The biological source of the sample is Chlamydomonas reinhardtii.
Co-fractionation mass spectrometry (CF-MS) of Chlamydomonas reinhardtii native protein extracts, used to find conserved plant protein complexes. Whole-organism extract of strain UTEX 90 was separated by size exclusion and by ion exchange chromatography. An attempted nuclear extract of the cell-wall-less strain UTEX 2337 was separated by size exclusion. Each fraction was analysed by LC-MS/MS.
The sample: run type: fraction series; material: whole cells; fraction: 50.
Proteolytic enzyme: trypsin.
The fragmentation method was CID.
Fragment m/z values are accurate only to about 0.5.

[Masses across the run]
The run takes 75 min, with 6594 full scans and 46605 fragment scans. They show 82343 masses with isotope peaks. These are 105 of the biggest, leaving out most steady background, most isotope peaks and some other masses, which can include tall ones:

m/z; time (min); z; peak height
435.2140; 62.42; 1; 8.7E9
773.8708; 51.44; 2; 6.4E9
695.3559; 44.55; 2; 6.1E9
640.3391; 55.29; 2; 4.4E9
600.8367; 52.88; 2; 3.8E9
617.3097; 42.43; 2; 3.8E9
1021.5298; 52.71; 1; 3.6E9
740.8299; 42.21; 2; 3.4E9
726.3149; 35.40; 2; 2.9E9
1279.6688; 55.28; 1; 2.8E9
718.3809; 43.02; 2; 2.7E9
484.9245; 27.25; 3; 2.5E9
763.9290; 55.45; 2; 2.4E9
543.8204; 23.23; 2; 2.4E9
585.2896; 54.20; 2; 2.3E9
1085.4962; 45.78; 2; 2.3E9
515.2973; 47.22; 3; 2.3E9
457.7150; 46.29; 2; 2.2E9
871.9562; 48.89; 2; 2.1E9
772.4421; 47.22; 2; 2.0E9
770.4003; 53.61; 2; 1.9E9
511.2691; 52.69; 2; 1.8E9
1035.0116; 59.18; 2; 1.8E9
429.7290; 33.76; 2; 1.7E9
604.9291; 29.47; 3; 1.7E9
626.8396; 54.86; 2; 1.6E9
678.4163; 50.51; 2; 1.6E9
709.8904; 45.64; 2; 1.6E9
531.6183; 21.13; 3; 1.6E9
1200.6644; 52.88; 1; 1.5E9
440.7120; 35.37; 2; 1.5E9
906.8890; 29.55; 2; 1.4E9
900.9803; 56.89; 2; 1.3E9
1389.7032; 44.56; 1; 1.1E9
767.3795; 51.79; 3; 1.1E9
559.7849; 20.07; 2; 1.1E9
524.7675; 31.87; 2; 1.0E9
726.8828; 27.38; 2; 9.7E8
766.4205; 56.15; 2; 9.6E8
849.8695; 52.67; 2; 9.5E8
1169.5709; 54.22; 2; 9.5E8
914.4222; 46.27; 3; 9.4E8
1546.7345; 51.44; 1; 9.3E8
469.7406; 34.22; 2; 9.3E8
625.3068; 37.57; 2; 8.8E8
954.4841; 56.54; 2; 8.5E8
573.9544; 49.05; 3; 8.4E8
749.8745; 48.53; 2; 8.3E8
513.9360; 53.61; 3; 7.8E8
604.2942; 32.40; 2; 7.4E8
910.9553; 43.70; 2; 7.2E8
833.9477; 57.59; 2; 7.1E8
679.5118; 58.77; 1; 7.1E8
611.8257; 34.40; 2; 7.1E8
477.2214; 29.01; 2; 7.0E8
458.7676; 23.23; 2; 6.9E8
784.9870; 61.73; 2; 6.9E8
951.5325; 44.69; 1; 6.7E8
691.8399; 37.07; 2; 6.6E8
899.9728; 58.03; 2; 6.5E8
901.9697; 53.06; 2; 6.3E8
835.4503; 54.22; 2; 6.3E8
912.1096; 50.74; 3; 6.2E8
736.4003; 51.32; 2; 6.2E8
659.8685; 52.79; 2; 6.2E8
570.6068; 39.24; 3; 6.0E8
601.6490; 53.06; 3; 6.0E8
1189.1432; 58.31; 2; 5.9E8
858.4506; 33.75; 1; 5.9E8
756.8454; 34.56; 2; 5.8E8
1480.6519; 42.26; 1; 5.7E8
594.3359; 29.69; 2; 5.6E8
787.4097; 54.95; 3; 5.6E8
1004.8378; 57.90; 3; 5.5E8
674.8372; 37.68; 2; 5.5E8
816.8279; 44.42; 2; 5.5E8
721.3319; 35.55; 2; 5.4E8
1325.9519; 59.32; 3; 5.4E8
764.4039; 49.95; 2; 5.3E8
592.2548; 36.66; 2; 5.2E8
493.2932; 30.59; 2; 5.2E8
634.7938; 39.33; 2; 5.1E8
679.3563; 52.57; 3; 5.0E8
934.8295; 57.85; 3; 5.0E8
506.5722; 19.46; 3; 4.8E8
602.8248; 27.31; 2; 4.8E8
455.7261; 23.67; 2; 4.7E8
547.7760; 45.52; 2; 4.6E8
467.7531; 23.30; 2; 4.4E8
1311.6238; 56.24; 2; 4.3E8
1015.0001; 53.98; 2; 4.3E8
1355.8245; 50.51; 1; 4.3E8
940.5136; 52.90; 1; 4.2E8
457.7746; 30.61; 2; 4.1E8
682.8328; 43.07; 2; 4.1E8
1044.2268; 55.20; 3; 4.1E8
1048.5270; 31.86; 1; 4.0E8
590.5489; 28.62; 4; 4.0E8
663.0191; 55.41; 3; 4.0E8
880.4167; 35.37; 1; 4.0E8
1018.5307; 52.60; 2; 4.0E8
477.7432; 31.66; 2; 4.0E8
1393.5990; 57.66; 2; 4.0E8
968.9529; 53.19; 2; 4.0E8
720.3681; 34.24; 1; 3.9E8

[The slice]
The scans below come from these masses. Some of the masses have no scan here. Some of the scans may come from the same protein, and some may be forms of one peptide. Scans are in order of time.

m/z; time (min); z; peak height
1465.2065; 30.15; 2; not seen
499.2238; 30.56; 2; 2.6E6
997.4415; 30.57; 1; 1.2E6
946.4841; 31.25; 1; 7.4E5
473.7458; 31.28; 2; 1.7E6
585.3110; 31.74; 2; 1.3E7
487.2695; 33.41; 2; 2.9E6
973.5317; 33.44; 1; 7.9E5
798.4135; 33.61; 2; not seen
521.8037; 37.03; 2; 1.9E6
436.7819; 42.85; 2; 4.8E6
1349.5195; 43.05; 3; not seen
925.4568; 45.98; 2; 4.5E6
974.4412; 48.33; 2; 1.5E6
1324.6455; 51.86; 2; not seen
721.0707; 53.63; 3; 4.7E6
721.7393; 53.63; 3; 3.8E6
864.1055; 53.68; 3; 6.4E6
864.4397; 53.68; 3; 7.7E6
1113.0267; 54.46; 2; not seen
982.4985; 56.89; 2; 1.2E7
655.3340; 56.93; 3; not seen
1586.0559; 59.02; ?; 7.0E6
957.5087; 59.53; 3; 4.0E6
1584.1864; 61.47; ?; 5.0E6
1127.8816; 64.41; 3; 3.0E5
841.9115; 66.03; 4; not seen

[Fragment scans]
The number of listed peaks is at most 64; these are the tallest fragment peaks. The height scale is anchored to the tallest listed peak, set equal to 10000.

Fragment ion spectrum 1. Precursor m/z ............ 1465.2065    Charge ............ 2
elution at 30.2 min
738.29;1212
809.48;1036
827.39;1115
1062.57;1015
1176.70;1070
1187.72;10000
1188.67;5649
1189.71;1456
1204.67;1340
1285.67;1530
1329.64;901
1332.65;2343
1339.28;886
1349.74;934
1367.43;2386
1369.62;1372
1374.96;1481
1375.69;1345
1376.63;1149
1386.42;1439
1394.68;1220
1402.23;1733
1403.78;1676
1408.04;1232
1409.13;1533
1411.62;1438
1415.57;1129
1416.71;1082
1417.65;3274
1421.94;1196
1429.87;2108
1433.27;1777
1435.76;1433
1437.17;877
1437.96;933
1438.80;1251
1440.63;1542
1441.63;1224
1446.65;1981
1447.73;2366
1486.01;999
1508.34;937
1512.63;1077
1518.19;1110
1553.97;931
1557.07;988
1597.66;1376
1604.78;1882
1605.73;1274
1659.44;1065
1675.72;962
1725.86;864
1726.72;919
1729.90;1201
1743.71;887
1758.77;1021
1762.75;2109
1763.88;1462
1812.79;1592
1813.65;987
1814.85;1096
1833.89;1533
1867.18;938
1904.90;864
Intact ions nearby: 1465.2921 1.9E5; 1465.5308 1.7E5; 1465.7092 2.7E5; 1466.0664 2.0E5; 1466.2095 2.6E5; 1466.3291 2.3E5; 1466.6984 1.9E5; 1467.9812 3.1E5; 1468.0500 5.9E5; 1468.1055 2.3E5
Top candidate: SAGGGAAAAAAAPTAASASNAGAGSGAGSGAGAAAVGSK
Estimated probability: 90%
Assigned peaks:
738.29,b11-H2O
809.48,b12-H2O
827.39,b12
1204.67,y16
1332.65,y18
1386.42,y37^2
1394.68,b19-H2O
1403.78,y19
1421.94,y38^2
1597.66,b21
1604.78,y21
1605.73,y21+i
1675.72,y22
1725.86,b23
1726.72,b23+i
1762.75,y23
1763.88,y23+i
1833.89,y24
1904.90,y25

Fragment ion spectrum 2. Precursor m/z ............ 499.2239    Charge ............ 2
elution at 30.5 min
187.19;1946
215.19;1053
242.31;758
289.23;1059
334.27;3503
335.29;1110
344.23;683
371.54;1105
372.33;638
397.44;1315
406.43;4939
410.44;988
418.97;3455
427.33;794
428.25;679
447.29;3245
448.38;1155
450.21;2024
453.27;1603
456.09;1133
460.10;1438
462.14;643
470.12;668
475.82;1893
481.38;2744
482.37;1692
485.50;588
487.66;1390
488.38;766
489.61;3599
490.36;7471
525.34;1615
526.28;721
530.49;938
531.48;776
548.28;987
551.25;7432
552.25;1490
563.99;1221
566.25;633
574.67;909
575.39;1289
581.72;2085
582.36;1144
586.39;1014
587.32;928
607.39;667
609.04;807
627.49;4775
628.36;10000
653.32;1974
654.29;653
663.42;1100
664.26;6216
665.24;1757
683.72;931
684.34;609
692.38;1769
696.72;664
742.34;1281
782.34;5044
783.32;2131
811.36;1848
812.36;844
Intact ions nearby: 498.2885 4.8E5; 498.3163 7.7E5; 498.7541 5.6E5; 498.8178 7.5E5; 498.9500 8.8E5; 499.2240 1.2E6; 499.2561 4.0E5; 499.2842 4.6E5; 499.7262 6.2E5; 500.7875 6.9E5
Top candidate: DAFLTC(cam)DR
Estimated probability: 99%
Assigned peaks:
187.19,b2
334.27,b3
406.43,y6^2
447.29,b4
448.38,b4+i
450.21,y3
490.36,prec-H2O^2
548.28,b5
551.25,y4
552.25,y4+i
664.26,y5
665.24,y5+i
811.36,y6
812.36,y6+i

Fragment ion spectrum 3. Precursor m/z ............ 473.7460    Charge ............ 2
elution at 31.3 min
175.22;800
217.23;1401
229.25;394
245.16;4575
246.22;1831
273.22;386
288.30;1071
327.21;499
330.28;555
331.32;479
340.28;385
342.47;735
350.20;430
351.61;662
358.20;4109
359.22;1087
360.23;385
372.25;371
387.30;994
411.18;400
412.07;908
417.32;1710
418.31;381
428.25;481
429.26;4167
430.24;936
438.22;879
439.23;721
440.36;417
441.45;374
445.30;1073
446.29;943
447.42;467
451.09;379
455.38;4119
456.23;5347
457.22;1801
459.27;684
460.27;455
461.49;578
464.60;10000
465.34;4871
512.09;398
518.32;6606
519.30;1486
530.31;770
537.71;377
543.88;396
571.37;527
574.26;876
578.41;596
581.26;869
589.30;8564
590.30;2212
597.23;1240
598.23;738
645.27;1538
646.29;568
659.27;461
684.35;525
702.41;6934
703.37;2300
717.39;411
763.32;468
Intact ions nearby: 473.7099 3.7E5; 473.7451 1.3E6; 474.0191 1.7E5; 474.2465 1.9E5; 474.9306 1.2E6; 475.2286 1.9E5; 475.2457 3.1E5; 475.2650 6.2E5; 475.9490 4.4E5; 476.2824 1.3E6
Top candidate: DELATELR
Estimated probability: 99%
Assigned peaks:
175.22,y1
217.23,a2
245.16,b2
288.30,y2
330.28,a3
340.28,b3-H2O
358.20,b3
359.22,b3+i
411.18,b4-H2O
417.32,y3
418.31,y3+i
429.26,b4
430.24,b4+i
464.60,prec-H2O^2
518.32,y4
519.30,y4+i
530.31,b5
571.37,y5-H2O
589.30,y5
590.30,y5+i
659.27,b6
684.35,y6-H2O
702.41,y6
703.37,y6+i

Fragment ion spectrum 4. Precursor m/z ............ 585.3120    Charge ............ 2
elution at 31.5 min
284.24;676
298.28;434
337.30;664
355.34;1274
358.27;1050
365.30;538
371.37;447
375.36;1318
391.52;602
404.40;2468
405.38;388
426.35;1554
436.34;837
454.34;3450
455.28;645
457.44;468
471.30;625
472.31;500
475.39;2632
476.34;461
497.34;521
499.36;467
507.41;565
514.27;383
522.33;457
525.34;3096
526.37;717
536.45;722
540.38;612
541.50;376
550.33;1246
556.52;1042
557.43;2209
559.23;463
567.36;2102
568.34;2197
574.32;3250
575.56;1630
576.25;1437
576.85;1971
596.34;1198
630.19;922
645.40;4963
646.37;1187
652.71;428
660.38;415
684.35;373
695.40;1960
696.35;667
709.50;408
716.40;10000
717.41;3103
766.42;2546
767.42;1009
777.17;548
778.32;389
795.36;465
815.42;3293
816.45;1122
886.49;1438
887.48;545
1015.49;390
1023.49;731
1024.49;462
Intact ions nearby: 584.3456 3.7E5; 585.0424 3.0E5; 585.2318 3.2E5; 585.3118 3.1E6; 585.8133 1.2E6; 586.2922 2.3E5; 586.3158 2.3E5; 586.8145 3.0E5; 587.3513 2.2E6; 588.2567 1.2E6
Top candidate: GPEAVAAVADAAK
Estimated probability: 99%
Assigned peaks:
284.24,b3
337.30,b4-H2O
355.34,b4
404.40,y4
405.38,y4+i
426.35,a5
436.34,b5-H2O
454.34,b5
455.28,b5+i
475.39,y5
476.34,y5+i
497.34,a6
525.34,b6
526.37,b6+i
568.34,a7
574.32,y6
576.25,prec-H2O^2
596.34,b7
645.40,y7
646.37,y7+i
695.40,b8
696.35,b8+i
716.40,y8
717.41,y8+i
766.42,b9
767.42,b9+i
815.42,y9
816.45,y9+i
886.49,y10
887.48,y10+i
1015.49,y11
1023.49,b12
1024.49,b12+i

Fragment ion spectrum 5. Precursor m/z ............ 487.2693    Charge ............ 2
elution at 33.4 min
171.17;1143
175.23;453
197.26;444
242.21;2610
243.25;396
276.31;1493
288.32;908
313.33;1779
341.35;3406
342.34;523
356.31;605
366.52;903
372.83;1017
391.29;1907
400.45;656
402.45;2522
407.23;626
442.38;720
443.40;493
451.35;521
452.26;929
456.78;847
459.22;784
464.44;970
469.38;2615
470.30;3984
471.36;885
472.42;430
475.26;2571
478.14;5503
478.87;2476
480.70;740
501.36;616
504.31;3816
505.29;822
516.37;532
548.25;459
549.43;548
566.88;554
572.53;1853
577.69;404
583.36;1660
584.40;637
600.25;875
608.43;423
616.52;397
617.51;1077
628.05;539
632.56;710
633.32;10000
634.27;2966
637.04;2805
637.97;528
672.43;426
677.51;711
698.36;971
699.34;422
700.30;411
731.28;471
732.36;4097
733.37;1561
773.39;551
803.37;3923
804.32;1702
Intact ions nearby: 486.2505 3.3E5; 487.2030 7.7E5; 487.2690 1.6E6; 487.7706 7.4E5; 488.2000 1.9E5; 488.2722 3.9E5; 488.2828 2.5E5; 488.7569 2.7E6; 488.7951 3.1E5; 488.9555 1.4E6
Top candidate: GLAVEIDTR
Estimated probability: 99%
Assigned peaks:
171.17,b2
175.23,y1
242.21,b3
276.31,y2
341.35,b4
391.29,y3
402.45,y7^2
452.26,b5-H2O
470.30,b5
471.36,b5+i
478.14,prec-H2O^2
504.31,y4
505.29,y4+i
583.36,b6
584.40,b6+i
633.32,y5
634.27,y5+i
698.36,b7
699.34,b7+i
732.36,y6
733.37,y6+i
803.37,y7
804.32,y7+i

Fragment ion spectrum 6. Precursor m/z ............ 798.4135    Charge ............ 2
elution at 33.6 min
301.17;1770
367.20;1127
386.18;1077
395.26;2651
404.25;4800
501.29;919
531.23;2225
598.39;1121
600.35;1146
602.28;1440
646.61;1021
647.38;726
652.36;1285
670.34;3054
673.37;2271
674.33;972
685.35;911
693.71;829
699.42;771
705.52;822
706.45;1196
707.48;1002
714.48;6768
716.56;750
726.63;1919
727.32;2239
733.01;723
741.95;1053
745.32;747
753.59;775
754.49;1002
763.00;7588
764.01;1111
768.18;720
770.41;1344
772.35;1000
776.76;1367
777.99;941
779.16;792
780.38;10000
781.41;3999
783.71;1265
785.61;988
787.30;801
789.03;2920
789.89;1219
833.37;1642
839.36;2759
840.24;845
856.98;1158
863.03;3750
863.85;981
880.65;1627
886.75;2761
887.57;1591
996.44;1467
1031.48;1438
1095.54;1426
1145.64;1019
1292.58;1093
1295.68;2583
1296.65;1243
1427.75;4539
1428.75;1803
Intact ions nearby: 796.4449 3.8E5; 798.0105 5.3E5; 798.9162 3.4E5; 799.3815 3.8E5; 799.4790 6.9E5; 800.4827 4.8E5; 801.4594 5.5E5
Top candidate: APPGQNC(cam)TAVVSLPGK
Estimated probability: 99%
Assigned peaks:
301.17,y3
501.29,y5
600.35,y6
699.42,y7
714.48,y14^2
753.59,y8-NH3
763.00,y15^2
770.41,y8
996.44,b10
1031.48,y10
1095.54,b11
1145.64,y11
1295.68,b13
1296.65,b13+i
1427.75,y14
1428.75,y14+i

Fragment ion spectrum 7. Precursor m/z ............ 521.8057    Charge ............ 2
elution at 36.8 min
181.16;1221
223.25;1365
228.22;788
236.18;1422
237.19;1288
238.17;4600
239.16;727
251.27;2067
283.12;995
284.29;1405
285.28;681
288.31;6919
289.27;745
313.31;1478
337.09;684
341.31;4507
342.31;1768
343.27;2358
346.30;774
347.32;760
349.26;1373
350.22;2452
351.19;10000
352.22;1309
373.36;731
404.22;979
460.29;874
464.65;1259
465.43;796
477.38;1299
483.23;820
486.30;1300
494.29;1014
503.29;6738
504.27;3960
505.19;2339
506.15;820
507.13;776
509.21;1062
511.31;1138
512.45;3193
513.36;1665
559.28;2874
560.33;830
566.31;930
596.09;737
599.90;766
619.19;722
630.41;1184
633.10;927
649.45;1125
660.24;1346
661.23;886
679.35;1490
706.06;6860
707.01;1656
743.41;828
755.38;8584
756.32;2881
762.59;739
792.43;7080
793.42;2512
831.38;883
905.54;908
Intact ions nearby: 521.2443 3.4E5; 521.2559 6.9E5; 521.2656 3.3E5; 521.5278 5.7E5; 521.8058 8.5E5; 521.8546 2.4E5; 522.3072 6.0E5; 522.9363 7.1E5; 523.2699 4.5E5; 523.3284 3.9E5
Top candidate: HILIYDIR
Estimated probability: 99%
Assigned peaks:
251.27,b2
288.31,y2
346.30,b3-H2O
477.38,b4
512.45,prec-H2O^2
566.31,y4
679.35,y5
755.38,b6
756.32,b6+i
792.43,y6
793.42,y6+i
905.54,y7

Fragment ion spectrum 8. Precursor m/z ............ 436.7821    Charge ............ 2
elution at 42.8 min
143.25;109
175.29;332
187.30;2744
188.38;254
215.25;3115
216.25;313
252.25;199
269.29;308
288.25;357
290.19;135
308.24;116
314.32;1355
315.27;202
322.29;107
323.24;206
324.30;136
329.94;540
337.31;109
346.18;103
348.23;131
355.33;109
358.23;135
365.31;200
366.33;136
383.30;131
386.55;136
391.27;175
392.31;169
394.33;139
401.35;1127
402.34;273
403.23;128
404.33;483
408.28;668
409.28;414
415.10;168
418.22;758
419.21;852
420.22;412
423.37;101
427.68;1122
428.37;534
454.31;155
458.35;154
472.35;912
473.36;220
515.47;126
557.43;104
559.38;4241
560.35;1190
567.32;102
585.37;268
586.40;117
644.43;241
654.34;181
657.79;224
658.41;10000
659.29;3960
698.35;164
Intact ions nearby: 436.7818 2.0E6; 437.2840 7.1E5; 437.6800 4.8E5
Top candidate: TLVSALIR
Estimated probability: 99%
Assigned peaks:
175.29,y1
187.30,a2
215.25,b2
288.25,y2
314.32,b3
329.94,y6^2
401.35,y3
402.34,y3+i
427.68,prec-H2O^2
472.35,y4 or b5
559.38,y5
560.35,y5+i
585.37,b6
586.40,b6+i
658.41,y6
659.29,y6+i

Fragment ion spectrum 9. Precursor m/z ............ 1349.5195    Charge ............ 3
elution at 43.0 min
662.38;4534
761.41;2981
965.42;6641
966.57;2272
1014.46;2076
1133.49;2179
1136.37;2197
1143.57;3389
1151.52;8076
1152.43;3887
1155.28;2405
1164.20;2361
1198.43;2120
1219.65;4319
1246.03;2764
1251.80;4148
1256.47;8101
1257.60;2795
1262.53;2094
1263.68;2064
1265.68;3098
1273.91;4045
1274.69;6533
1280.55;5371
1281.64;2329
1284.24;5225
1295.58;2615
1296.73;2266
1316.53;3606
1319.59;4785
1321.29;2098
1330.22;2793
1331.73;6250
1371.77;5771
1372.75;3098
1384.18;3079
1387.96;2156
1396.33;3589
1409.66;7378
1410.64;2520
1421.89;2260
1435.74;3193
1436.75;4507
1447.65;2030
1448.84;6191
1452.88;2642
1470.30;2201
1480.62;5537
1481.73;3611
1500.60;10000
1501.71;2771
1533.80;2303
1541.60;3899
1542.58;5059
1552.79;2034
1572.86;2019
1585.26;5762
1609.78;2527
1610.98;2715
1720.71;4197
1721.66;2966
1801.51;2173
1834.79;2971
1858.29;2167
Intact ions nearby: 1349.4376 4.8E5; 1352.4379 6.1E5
Top candidate: RPDEEEEEELDEGYNDEDDEEAEEGEGFGEENGQK
Estimated probability: 99%
Assigned peaks:
761.41,y7
965.42,y9
966.57,y9+i
1014.46,b8
1133.49,y11-H2O
1143.57,b9
1151.52,y11
1152.43,y11+i
1155.28,b19^2 or y21-H2O^2
1164.20,y21^2
1219.65,b20^2
1256.47,b10
1257.60,b10+i
1262.53,y12-H2O
1263.68,y12-H2O+i
1273.91,y23^2
1280.55,y12
1281.64,y12+i
1284.24,b21^2
1319.59,b22^2
1384.18,b23^2
1396.33,y25^2
1409.66,y13
1410.64,y13+i
1448.84,b24^2
1452.88,y26^2
1480.62,y14
1481.73,y14+i
1500.60,b12
1501.71,b12+i
1541.60,b26^2
1609.78,y15
1720.71,b14
1801.51,b31^2
1834.79,b15
1858.29,b32^2

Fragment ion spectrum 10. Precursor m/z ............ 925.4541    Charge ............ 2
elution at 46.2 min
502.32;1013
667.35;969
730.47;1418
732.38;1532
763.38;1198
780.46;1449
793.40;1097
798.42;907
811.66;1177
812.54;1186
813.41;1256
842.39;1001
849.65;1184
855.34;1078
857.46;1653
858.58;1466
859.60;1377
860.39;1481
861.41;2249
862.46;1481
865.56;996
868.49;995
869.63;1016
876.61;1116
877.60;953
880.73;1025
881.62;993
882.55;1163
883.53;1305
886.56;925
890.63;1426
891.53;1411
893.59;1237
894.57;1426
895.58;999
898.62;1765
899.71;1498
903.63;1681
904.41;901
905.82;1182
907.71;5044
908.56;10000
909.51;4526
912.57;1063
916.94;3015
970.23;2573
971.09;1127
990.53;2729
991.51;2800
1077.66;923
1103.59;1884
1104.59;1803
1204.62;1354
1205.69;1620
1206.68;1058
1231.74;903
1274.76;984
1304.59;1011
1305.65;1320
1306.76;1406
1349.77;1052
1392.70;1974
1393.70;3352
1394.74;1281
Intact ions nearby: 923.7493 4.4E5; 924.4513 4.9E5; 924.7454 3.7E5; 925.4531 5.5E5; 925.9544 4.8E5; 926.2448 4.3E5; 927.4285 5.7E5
Top candidate: AEASVSTTLEENAAESLK
Estimated probability: 90%
Assigned peaks:
732.38,y7
842.39,b9-H2O
860.39,b9
861.41,y8
862.46,y8+i
916.94,prec-H2O^2
990.53,y9
1103.59,y10
1204.62,y11
1305.65,y12
1392.70,y13

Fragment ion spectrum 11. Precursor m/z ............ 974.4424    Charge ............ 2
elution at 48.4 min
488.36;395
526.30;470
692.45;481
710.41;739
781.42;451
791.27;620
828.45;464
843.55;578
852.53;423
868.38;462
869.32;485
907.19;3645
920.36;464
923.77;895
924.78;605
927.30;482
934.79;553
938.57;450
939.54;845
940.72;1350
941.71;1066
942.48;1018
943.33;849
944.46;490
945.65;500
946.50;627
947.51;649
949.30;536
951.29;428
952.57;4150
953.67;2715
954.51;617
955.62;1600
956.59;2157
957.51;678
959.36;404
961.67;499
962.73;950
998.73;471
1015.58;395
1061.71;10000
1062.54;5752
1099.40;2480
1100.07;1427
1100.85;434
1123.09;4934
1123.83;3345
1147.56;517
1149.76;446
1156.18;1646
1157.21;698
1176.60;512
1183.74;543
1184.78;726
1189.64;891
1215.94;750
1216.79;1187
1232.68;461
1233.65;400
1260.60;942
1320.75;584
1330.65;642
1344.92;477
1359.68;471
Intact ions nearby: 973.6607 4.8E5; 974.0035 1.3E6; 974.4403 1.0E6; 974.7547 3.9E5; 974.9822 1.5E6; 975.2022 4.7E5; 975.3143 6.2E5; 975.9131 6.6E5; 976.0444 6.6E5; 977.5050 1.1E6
Top candidate: SGEMLAVASSYAYEQGER
Estimated probability: 90%
Assigned peaks:
781.42,y6
828.45,b9-H2O
852.53,y7
1015.58,y8
1189.64,y10
1260.60,y11
1330.65,b13
1359.68,y12

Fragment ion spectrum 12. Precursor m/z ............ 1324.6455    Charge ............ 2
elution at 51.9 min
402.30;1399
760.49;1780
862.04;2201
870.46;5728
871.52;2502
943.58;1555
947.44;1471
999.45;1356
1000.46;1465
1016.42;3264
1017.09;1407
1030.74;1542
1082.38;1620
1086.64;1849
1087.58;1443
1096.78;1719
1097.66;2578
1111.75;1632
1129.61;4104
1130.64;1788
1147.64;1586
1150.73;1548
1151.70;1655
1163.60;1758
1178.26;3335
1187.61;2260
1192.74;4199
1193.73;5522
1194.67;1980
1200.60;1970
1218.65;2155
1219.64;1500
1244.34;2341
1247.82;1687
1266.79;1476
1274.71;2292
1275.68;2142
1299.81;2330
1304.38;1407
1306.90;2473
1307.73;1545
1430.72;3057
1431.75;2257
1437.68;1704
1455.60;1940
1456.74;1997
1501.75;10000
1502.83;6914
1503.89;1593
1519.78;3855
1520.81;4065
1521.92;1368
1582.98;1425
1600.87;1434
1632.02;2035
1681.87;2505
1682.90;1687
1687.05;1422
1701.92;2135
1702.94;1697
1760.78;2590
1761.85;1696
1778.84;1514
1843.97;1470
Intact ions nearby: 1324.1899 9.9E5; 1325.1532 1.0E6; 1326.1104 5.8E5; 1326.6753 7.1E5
Top candidate: ELFAEEDITVAVGSTSEPSAAAAPASK
Estimated probability: 90%
Assigned peaks:
402.30,y4
870.46,y10
871.52,y10+i
947.44,b8
999.45,y11
1086.64,y12
1087.58,y12+i
1129.61,b10-H2O
1130.64,b10-H2O+i
1147.64,b10
1187.61,y13
1200.60,b11-H2O
1218.65,b11
1219.64,b11+i
1274.71,y14
1275.68,y14+i
1299.81,b12-H2O
1430.72,y16
1431.75,y16+i
1501.75,y17
1502.83,y17+i
1600.87,y18
1701.92,y19
1702.94,y19+i
1760.78,b17-H2O
1761.85,b17-H2O+i
1778.84,b17

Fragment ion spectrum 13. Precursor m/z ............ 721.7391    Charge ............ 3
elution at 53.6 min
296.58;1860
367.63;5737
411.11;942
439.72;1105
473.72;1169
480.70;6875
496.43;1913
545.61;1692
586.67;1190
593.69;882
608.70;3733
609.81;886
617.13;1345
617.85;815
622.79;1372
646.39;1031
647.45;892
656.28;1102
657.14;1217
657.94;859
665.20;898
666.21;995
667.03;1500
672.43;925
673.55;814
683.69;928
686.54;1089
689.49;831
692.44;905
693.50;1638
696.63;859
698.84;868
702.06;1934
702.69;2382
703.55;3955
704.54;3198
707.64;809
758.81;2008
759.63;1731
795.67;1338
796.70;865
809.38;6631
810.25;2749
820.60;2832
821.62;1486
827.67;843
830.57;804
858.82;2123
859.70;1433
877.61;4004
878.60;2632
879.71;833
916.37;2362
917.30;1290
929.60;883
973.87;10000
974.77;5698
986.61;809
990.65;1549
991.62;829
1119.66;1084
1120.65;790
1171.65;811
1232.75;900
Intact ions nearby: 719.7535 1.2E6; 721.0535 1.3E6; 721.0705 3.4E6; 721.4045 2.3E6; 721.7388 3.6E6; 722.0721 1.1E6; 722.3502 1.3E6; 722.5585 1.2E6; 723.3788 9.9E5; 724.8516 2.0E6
Top candidate: SKDDVTIAVLELGPHLLQGR via the M+2 peak
Estimated probability: 98%
Assigned peaks:
586.67,b11^2
617.13,y11^2
646.39,b6
702.06,y13^2
758.81,y14^2
809.38,y15^2
820.60,y7
821.62,y7+i
830.57,b8
858.82,y16^2
877.61,y8
878.60,y8+i
916.37,y17^2
929.60,b9
973.87,y18^2
990.65,y9
991.62,y9+i
1119.66,y10
1120.65,y10+i
1171.65,b11
1232.75,y11

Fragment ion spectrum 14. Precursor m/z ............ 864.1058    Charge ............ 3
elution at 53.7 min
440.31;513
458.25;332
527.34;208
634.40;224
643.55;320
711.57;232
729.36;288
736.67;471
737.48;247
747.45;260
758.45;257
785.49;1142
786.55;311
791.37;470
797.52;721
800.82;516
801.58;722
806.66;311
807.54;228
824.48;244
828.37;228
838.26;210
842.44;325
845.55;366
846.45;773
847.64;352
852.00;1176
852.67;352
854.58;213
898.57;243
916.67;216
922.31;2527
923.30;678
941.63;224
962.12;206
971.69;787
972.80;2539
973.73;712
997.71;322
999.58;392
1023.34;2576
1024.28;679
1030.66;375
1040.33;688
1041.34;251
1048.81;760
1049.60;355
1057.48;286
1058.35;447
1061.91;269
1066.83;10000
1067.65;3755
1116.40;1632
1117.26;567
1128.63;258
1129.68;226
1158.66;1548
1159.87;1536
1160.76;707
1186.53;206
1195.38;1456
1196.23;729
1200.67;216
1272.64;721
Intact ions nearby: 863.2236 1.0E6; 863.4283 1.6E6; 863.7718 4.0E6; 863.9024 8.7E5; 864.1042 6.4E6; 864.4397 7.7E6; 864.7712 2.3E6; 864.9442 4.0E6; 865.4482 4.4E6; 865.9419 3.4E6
Top candidate: AEASVSTTLEENAAESLKDIQGAVR via the M+1 peak
Estimated probability: 98%
Assigned peaks:
458.25,b5
729.36,b8-H2O
747.45,b8
758.45,y7
842.44,b9-H2O
922.31,y17^2
972.80,y18^2
999.58,y9
1023.34,y19^2
1030.66,b20^2
1066.83,y20^2
1116.40,y21^2
1158.66,b23^2
1195.38,y23^2

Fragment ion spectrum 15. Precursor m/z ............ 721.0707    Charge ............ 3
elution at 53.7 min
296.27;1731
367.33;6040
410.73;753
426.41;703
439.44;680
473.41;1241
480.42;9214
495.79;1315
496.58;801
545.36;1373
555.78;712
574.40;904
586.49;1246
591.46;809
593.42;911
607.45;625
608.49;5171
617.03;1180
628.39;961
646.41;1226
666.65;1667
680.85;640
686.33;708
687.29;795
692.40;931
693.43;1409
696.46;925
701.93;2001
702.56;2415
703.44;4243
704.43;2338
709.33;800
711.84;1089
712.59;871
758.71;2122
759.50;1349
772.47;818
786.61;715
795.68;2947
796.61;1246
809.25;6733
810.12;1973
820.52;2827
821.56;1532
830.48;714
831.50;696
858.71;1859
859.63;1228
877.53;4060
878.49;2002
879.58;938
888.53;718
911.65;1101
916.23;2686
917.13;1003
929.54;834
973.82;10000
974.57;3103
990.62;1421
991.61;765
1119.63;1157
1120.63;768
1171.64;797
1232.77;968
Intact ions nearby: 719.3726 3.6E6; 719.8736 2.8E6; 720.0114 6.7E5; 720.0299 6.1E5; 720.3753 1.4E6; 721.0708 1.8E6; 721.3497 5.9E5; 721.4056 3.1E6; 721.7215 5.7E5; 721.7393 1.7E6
Top candidate: SKDDVTIAVLELGPHLLQGR
Estimated probability: 99%
Assigned peaks:
410.73,y7^2
439.44,y8^2
473.41,y4
495.79,y9^2
545.36,b5
586.49,y5 or b11^2
617.03,y11^2
628.39,b6-H2O
646.41,b6
666.65,y12^2
692.40,y19^3
701.93,y13^2
758.71,y14^2
809.25,y15^2
820.52,y7
821.56,y7+i
830.48,b8
858.71,y16^2
877.53,y8
878.49,y8+i
916.23,y17^2
929.54,b9
973.82,y18^2
990.62,y9
991.61,y9+i
1119.63,y10
1120.63,y10+i
1171.64,b11
1232.77,y11

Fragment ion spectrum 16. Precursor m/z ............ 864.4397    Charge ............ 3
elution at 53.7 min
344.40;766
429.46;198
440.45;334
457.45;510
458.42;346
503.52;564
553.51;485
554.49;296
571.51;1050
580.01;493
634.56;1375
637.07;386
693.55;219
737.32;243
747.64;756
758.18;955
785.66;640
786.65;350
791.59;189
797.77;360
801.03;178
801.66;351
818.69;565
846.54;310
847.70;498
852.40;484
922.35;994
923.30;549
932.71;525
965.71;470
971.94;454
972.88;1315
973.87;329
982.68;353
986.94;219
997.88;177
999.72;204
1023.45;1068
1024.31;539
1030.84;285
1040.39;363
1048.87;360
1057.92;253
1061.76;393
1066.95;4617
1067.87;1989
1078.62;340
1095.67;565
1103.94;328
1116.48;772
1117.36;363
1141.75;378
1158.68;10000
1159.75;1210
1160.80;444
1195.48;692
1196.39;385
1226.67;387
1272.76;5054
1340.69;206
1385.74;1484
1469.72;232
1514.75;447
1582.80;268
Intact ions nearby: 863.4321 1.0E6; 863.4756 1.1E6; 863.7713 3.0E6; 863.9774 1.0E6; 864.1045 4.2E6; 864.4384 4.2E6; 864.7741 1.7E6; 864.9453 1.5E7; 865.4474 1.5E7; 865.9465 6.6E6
Top candidate: AEASVSTTLEENAAESLKDIQGAVR via the M+2 peak
Estimated probability: 90%
Next best: AEASVSTTLEEN(deam)AAESLKDIQGAVR via the M+1 peak, 10%
The extra dalton could be deamidation or an isotope peak.
Assigned peaks, assuming the first:
571.51,y16-H2O^3
758.18,y7
852.40,b17^2
922.35,y17^2
972.88,y18^2
999.72,y9
1023.45,y19^2
1066.95,y20^2
1158.68,b23^2

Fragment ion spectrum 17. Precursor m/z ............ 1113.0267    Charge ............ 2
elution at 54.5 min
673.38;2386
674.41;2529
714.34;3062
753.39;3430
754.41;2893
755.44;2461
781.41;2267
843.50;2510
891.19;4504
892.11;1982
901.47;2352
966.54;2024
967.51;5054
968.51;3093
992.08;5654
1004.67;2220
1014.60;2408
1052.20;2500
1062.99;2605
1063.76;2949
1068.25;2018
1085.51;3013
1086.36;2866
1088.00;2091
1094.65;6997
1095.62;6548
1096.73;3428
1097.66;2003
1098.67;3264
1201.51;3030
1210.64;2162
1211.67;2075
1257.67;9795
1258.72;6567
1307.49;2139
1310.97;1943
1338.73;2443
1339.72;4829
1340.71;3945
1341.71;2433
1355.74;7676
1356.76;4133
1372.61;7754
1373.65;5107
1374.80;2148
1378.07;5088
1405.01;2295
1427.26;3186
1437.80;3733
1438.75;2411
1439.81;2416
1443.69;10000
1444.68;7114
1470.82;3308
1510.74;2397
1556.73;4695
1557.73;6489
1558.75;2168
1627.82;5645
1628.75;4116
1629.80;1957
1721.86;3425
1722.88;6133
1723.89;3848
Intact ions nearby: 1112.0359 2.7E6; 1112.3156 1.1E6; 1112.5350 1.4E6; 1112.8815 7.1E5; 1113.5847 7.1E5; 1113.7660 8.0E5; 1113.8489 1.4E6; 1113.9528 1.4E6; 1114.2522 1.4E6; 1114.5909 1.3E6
Top candidate: VPGDEVALADGDELEFGSFTR via the M+1 peak
Estimated probability: 99%
Assigned peaks:
714.34,y6
781.41,b8
843.50,y7
967.51,b10
968.51,b10+i
1014.60,y19^2
1062.99,y20^2
1085.51,y9
1257.67,y11
1258.72,y11+i
1372.61,y12
1373.65,y12+i
1443.69,y13
1444.68,y13+i
1510.74,b15
1556.73,y14
1627.82,y15
1628.75,y15+i

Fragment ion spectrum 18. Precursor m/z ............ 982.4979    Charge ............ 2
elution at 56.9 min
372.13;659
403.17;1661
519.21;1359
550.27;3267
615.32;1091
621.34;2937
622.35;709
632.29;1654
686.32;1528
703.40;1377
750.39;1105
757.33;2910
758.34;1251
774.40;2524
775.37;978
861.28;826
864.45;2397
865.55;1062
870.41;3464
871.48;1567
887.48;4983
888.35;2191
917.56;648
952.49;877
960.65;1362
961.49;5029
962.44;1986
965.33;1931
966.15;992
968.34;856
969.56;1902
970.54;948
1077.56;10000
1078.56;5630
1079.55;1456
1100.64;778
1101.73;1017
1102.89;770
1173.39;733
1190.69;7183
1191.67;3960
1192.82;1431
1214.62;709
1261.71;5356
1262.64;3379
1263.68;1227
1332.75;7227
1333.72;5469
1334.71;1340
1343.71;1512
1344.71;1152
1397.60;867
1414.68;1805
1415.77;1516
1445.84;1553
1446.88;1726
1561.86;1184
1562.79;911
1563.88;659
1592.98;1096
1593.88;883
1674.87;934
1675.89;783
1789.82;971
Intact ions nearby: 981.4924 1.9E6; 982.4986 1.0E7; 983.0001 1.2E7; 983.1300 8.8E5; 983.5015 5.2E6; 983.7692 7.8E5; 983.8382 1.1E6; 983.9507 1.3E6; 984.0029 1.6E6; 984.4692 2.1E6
Top candidate: NEQFIAALVNNEAFLDR
Estimated probability: 99%
Assigned peaks:
372.13,b3
403.17,y3
519.21,b4
550.27,y4
615.32,b5-NH3
621.34,y5
632.29,b5
686.32,b6-NH3
703.40,b6
750.39,y6
757.33,b7-NH3
758.34,b7-NH3+i
774.40,b7
775.37,b7+i
861.28,y15^2
864.45,y7
865.55,y7+i
870.41,b8-NH3
871.48,b8-NH3+i
887.48,b8
888.35,b8+i
961.49,y8-NH3
962.44,y8-NH3+i
969.56,b9-NH3
970.54,b9-NH3+i
1077.56,y9
1078.56,y9+i
1100.64,b10
1190.69,y10
1191.67,y10+i
1214.62,b11
1261.71,y11
1262.64,y11+i
1332.75,y12
1333.72,y12+i
1343.71,b12
1344.71,b12+i
1397.60,b13-NH3
1414.68,b13
1415.77,b13+i
1445.84,y13
1446.88,y13+i
1561.86,b14
1562.79,b14+i
1592.98,y14
1593.88,y14+i
1674.87,b15
1675.89,b15+i
1789.82,b16

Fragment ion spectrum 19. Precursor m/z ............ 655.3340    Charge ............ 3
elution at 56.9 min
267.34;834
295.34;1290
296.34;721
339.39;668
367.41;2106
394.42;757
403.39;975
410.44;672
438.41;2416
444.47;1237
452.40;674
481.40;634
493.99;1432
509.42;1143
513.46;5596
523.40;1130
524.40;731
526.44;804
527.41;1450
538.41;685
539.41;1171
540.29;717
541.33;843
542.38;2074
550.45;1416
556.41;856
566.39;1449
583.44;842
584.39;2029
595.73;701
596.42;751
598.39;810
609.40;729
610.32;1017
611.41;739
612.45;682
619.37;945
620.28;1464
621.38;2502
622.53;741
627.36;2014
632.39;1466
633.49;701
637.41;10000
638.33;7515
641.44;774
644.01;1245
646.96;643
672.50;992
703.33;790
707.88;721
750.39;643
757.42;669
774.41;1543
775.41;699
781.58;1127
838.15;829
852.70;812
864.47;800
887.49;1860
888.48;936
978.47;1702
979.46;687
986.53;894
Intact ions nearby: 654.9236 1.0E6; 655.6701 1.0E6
The same neutral mass as scan 18, at another charge and at about the same time. Recurring here: that scan's b6, b7, b8, y3, y4, y5, y6 and y7.
Top candidate: NEQFIAALVNNEAFLDR
Estimated probability: 99%
Assigned peaks:
403.39,y3
444.47,b8^2
493.99,b9^2
539.41,y9^2
550.45,y4
621.38,y5
622.53,y5+i
632.39,b5
633.49,b5+i
672.50,b12^2
703.33,b6
707.88,b13^2
750.39,y6
757.42,b7-NH3
774.41,b7
775.41,b7+i
781.58,b14^2
838.15,b15^2
864.47,y7
887.49,b8
888.48,b8+i
978.47,y8
979.46,y8+i
986.53,b9

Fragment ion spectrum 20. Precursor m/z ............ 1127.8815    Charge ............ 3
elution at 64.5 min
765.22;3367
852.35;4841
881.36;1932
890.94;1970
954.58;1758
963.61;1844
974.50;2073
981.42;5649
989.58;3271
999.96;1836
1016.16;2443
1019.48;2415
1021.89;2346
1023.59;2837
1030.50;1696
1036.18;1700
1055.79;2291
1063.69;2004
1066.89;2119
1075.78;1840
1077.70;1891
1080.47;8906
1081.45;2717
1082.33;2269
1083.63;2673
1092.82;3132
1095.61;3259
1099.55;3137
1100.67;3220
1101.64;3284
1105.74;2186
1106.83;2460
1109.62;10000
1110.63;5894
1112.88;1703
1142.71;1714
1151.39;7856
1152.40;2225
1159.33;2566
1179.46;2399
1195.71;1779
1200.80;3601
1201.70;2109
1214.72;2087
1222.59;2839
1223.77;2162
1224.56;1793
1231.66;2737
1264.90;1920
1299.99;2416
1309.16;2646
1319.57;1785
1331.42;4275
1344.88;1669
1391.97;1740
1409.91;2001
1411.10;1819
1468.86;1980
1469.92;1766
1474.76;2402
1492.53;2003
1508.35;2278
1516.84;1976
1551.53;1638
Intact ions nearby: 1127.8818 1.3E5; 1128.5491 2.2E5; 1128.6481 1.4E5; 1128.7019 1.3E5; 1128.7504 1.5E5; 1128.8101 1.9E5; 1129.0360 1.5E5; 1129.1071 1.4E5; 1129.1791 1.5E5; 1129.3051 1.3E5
Top candidate: SALVAM(ox)ETAVELLEDSQELLAAVESDSDTTAR via the M+1 peak
Estimated probability: 90%
Assigned peaks:
765.22,y7
852.35,y8
954.58,y18^2
981.42,y9
989.58,b10
1023.59,b19^2
1075.78,y20^2
1080.47,y10
1081.45,y10+i
1151.39,y11 or b22^2
1200.80,b23^2
1222.59,y12
1223.77,y12+i
1231.66,b12
1409.91,b27^2

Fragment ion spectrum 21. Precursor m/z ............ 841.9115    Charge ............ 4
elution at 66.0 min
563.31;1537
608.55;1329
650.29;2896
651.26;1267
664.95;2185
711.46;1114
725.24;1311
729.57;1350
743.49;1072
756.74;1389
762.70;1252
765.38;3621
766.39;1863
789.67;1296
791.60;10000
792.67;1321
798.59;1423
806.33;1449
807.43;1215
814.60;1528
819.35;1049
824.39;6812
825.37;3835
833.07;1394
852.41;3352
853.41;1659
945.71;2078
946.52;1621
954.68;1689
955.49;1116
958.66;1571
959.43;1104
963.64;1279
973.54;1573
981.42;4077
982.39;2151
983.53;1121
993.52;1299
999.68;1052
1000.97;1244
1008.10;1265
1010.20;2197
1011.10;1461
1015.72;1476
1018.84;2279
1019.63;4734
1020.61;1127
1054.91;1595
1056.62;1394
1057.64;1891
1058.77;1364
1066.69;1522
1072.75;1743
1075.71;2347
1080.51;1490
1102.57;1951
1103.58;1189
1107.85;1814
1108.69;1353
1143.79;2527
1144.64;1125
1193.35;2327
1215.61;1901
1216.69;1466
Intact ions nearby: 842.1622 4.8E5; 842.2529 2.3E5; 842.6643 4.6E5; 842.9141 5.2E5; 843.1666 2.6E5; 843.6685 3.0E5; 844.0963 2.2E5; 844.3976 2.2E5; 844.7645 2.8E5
Top candidate: SALVAMETAVELLEDSQELLAAVESDSDTTAR
Estimated probability: 90%
Assigned peaks:
563.31,y5
650.29,y6
651.26,y6+i
765.38,y7
766.39,y7+i
852.41,y8
954.68,y18^2
973.54,b10
981.42,y9
982.39,y9+i
1015.72,b19^2
1075.71,y20^2
1080.51,y10
1102.57,b11
1103.58,b11+i
1107.85,b21^2
1215.61,b12
1216.69,b12+i

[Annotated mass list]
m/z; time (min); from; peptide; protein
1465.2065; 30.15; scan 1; SAGGGAAAAAAAPTAASASNAGAGSGAGSGAGAAAVGSK; PPM-type phosphatase domain-containing protein (A0A2K3DTX8)
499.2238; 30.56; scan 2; DAFLTC(cam)DR; PPM-type phosphatase domain-containing protein (A0A2K3DTX8)
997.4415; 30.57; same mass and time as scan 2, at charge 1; DAFLTC(cam)DR; PPM-type phosphatase domain-containing protein (A0A2K3DTX8)
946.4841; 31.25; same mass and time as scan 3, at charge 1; DELATELR; Uncharacterized protein (A0A2K3E3Z3)
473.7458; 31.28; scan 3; DELATELR; Uncharacterized protein (A0A2K3E3Z3)
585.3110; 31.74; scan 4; GPEAVAAVADAAK; Uncharacterized protein (A0A2K3E3Z3)
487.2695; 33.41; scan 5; GLAVEIDTR; Uncharacterized protein (A0A2K3E3Z3)
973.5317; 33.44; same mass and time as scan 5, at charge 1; GLAVEIDTR; Uncharacterized protein (A0A2K3E3Z3)
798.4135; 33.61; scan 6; APPGQNC(cam)TAVVSLPGK; Uncharacterized protein (A0A2K3DTR4)
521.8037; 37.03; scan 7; HILIYDIR; Uncharacterized protein (A0A2K3DTR4)
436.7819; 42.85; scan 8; TLVSALIR; Uncharacterized protein (A0A2K3E3Z3)
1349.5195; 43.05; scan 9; RPDEEEEEELDEGYNDEDDEEAEEGEGFGEENGQK; PPM-type phosphatase domain-containing protein (A0A2K3DTX8)
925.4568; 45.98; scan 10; AEASVSTTLEENAAESLK; Uncharacterized protein (A0A2K3E3Z3)
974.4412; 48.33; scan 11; SGEMLAVASSYAYEQGER; Uncharacterized protein (A0A2K3DTR4)
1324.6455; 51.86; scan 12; ELFAEEDITVAVGSTSEPSAAAAPASK; Uncharacterized protein (A0A2K3E3Z3)
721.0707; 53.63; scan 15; SKDDVTIAVLELGPHLLQGR; PPM-type phosphatase domain-containing protein (A0A2K3DTX8)
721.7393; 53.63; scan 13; SKDDVTIAVLELGPHLLQGR via the M+2 peak; PPM-type phosphatase domain-containing protein (A0A2K3DTX8)
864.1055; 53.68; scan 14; AEASVSTTLEENAAESLKDIQGAVR via the M+1 peak; Uncharacterized protein (A0A2K3E3Z3)
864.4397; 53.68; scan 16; AEASVSTTLEENAAESLKDIQGAVR via the M+2 peak; Uncharacterized protein (A0A2K3E3Z3)
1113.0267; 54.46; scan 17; VPGDEVALADGDELEFGSFTR via the M+1 peak; PPM-type phosphatase domain-containing protein (A0A2K3DTX8)
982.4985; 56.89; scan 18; NEQFIAALVNNEAFLDR; Uncharacterized protein (A0A2K3E3Z3)
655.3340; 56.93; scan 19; NEQFIAALVNNEAFLDR; Uncharacterized protein (A0A2K3E3Z3)
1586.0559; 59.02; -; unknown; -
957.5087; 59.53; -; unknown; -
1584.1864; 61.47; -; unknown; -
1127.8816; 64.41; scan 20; SALVAM(ox)ETAVELLEDSQELLAAVESDSDTTAR via the M+1 peak; Uncharacterized protein (A0A2K3E3Z3)
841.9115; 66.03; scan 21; SALVAMETAVELLEDSQELLAAVESDSDTTAR; Uncharacterized protein (A0A2K3E3Z3)

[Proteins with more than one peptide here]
- Scans 1, 2, 9, 13, 15 and 17: 5 peptides of PPM-type phosphatase domain-containing protein (CHLRE_04g212300v5, A0A2K3DTX8). These scans cover residues 342-380, 496-516, 713-747, 825-832 and 1059-1078 of its 1080 residues.
- Scans 3, 4, 5, 8, 10, 12, 14, 16, 18, 19, 20 and 21: 9 peptides of Uncharacterized protein (CHLRE_02g143650v5, A0A2K3E3Z3). These scans cover residues 294-318, 334-350, 363-375, 406-437 and 449-500 of its 656 residues.
- Scans 6, 7 and 11: 3 peptides of Uncharacterized protein (CHLRE_04g215750v5, A0A2K3DTR4). These scans cover residues 132-147, 166-173 and 300-317 of its 342 residues.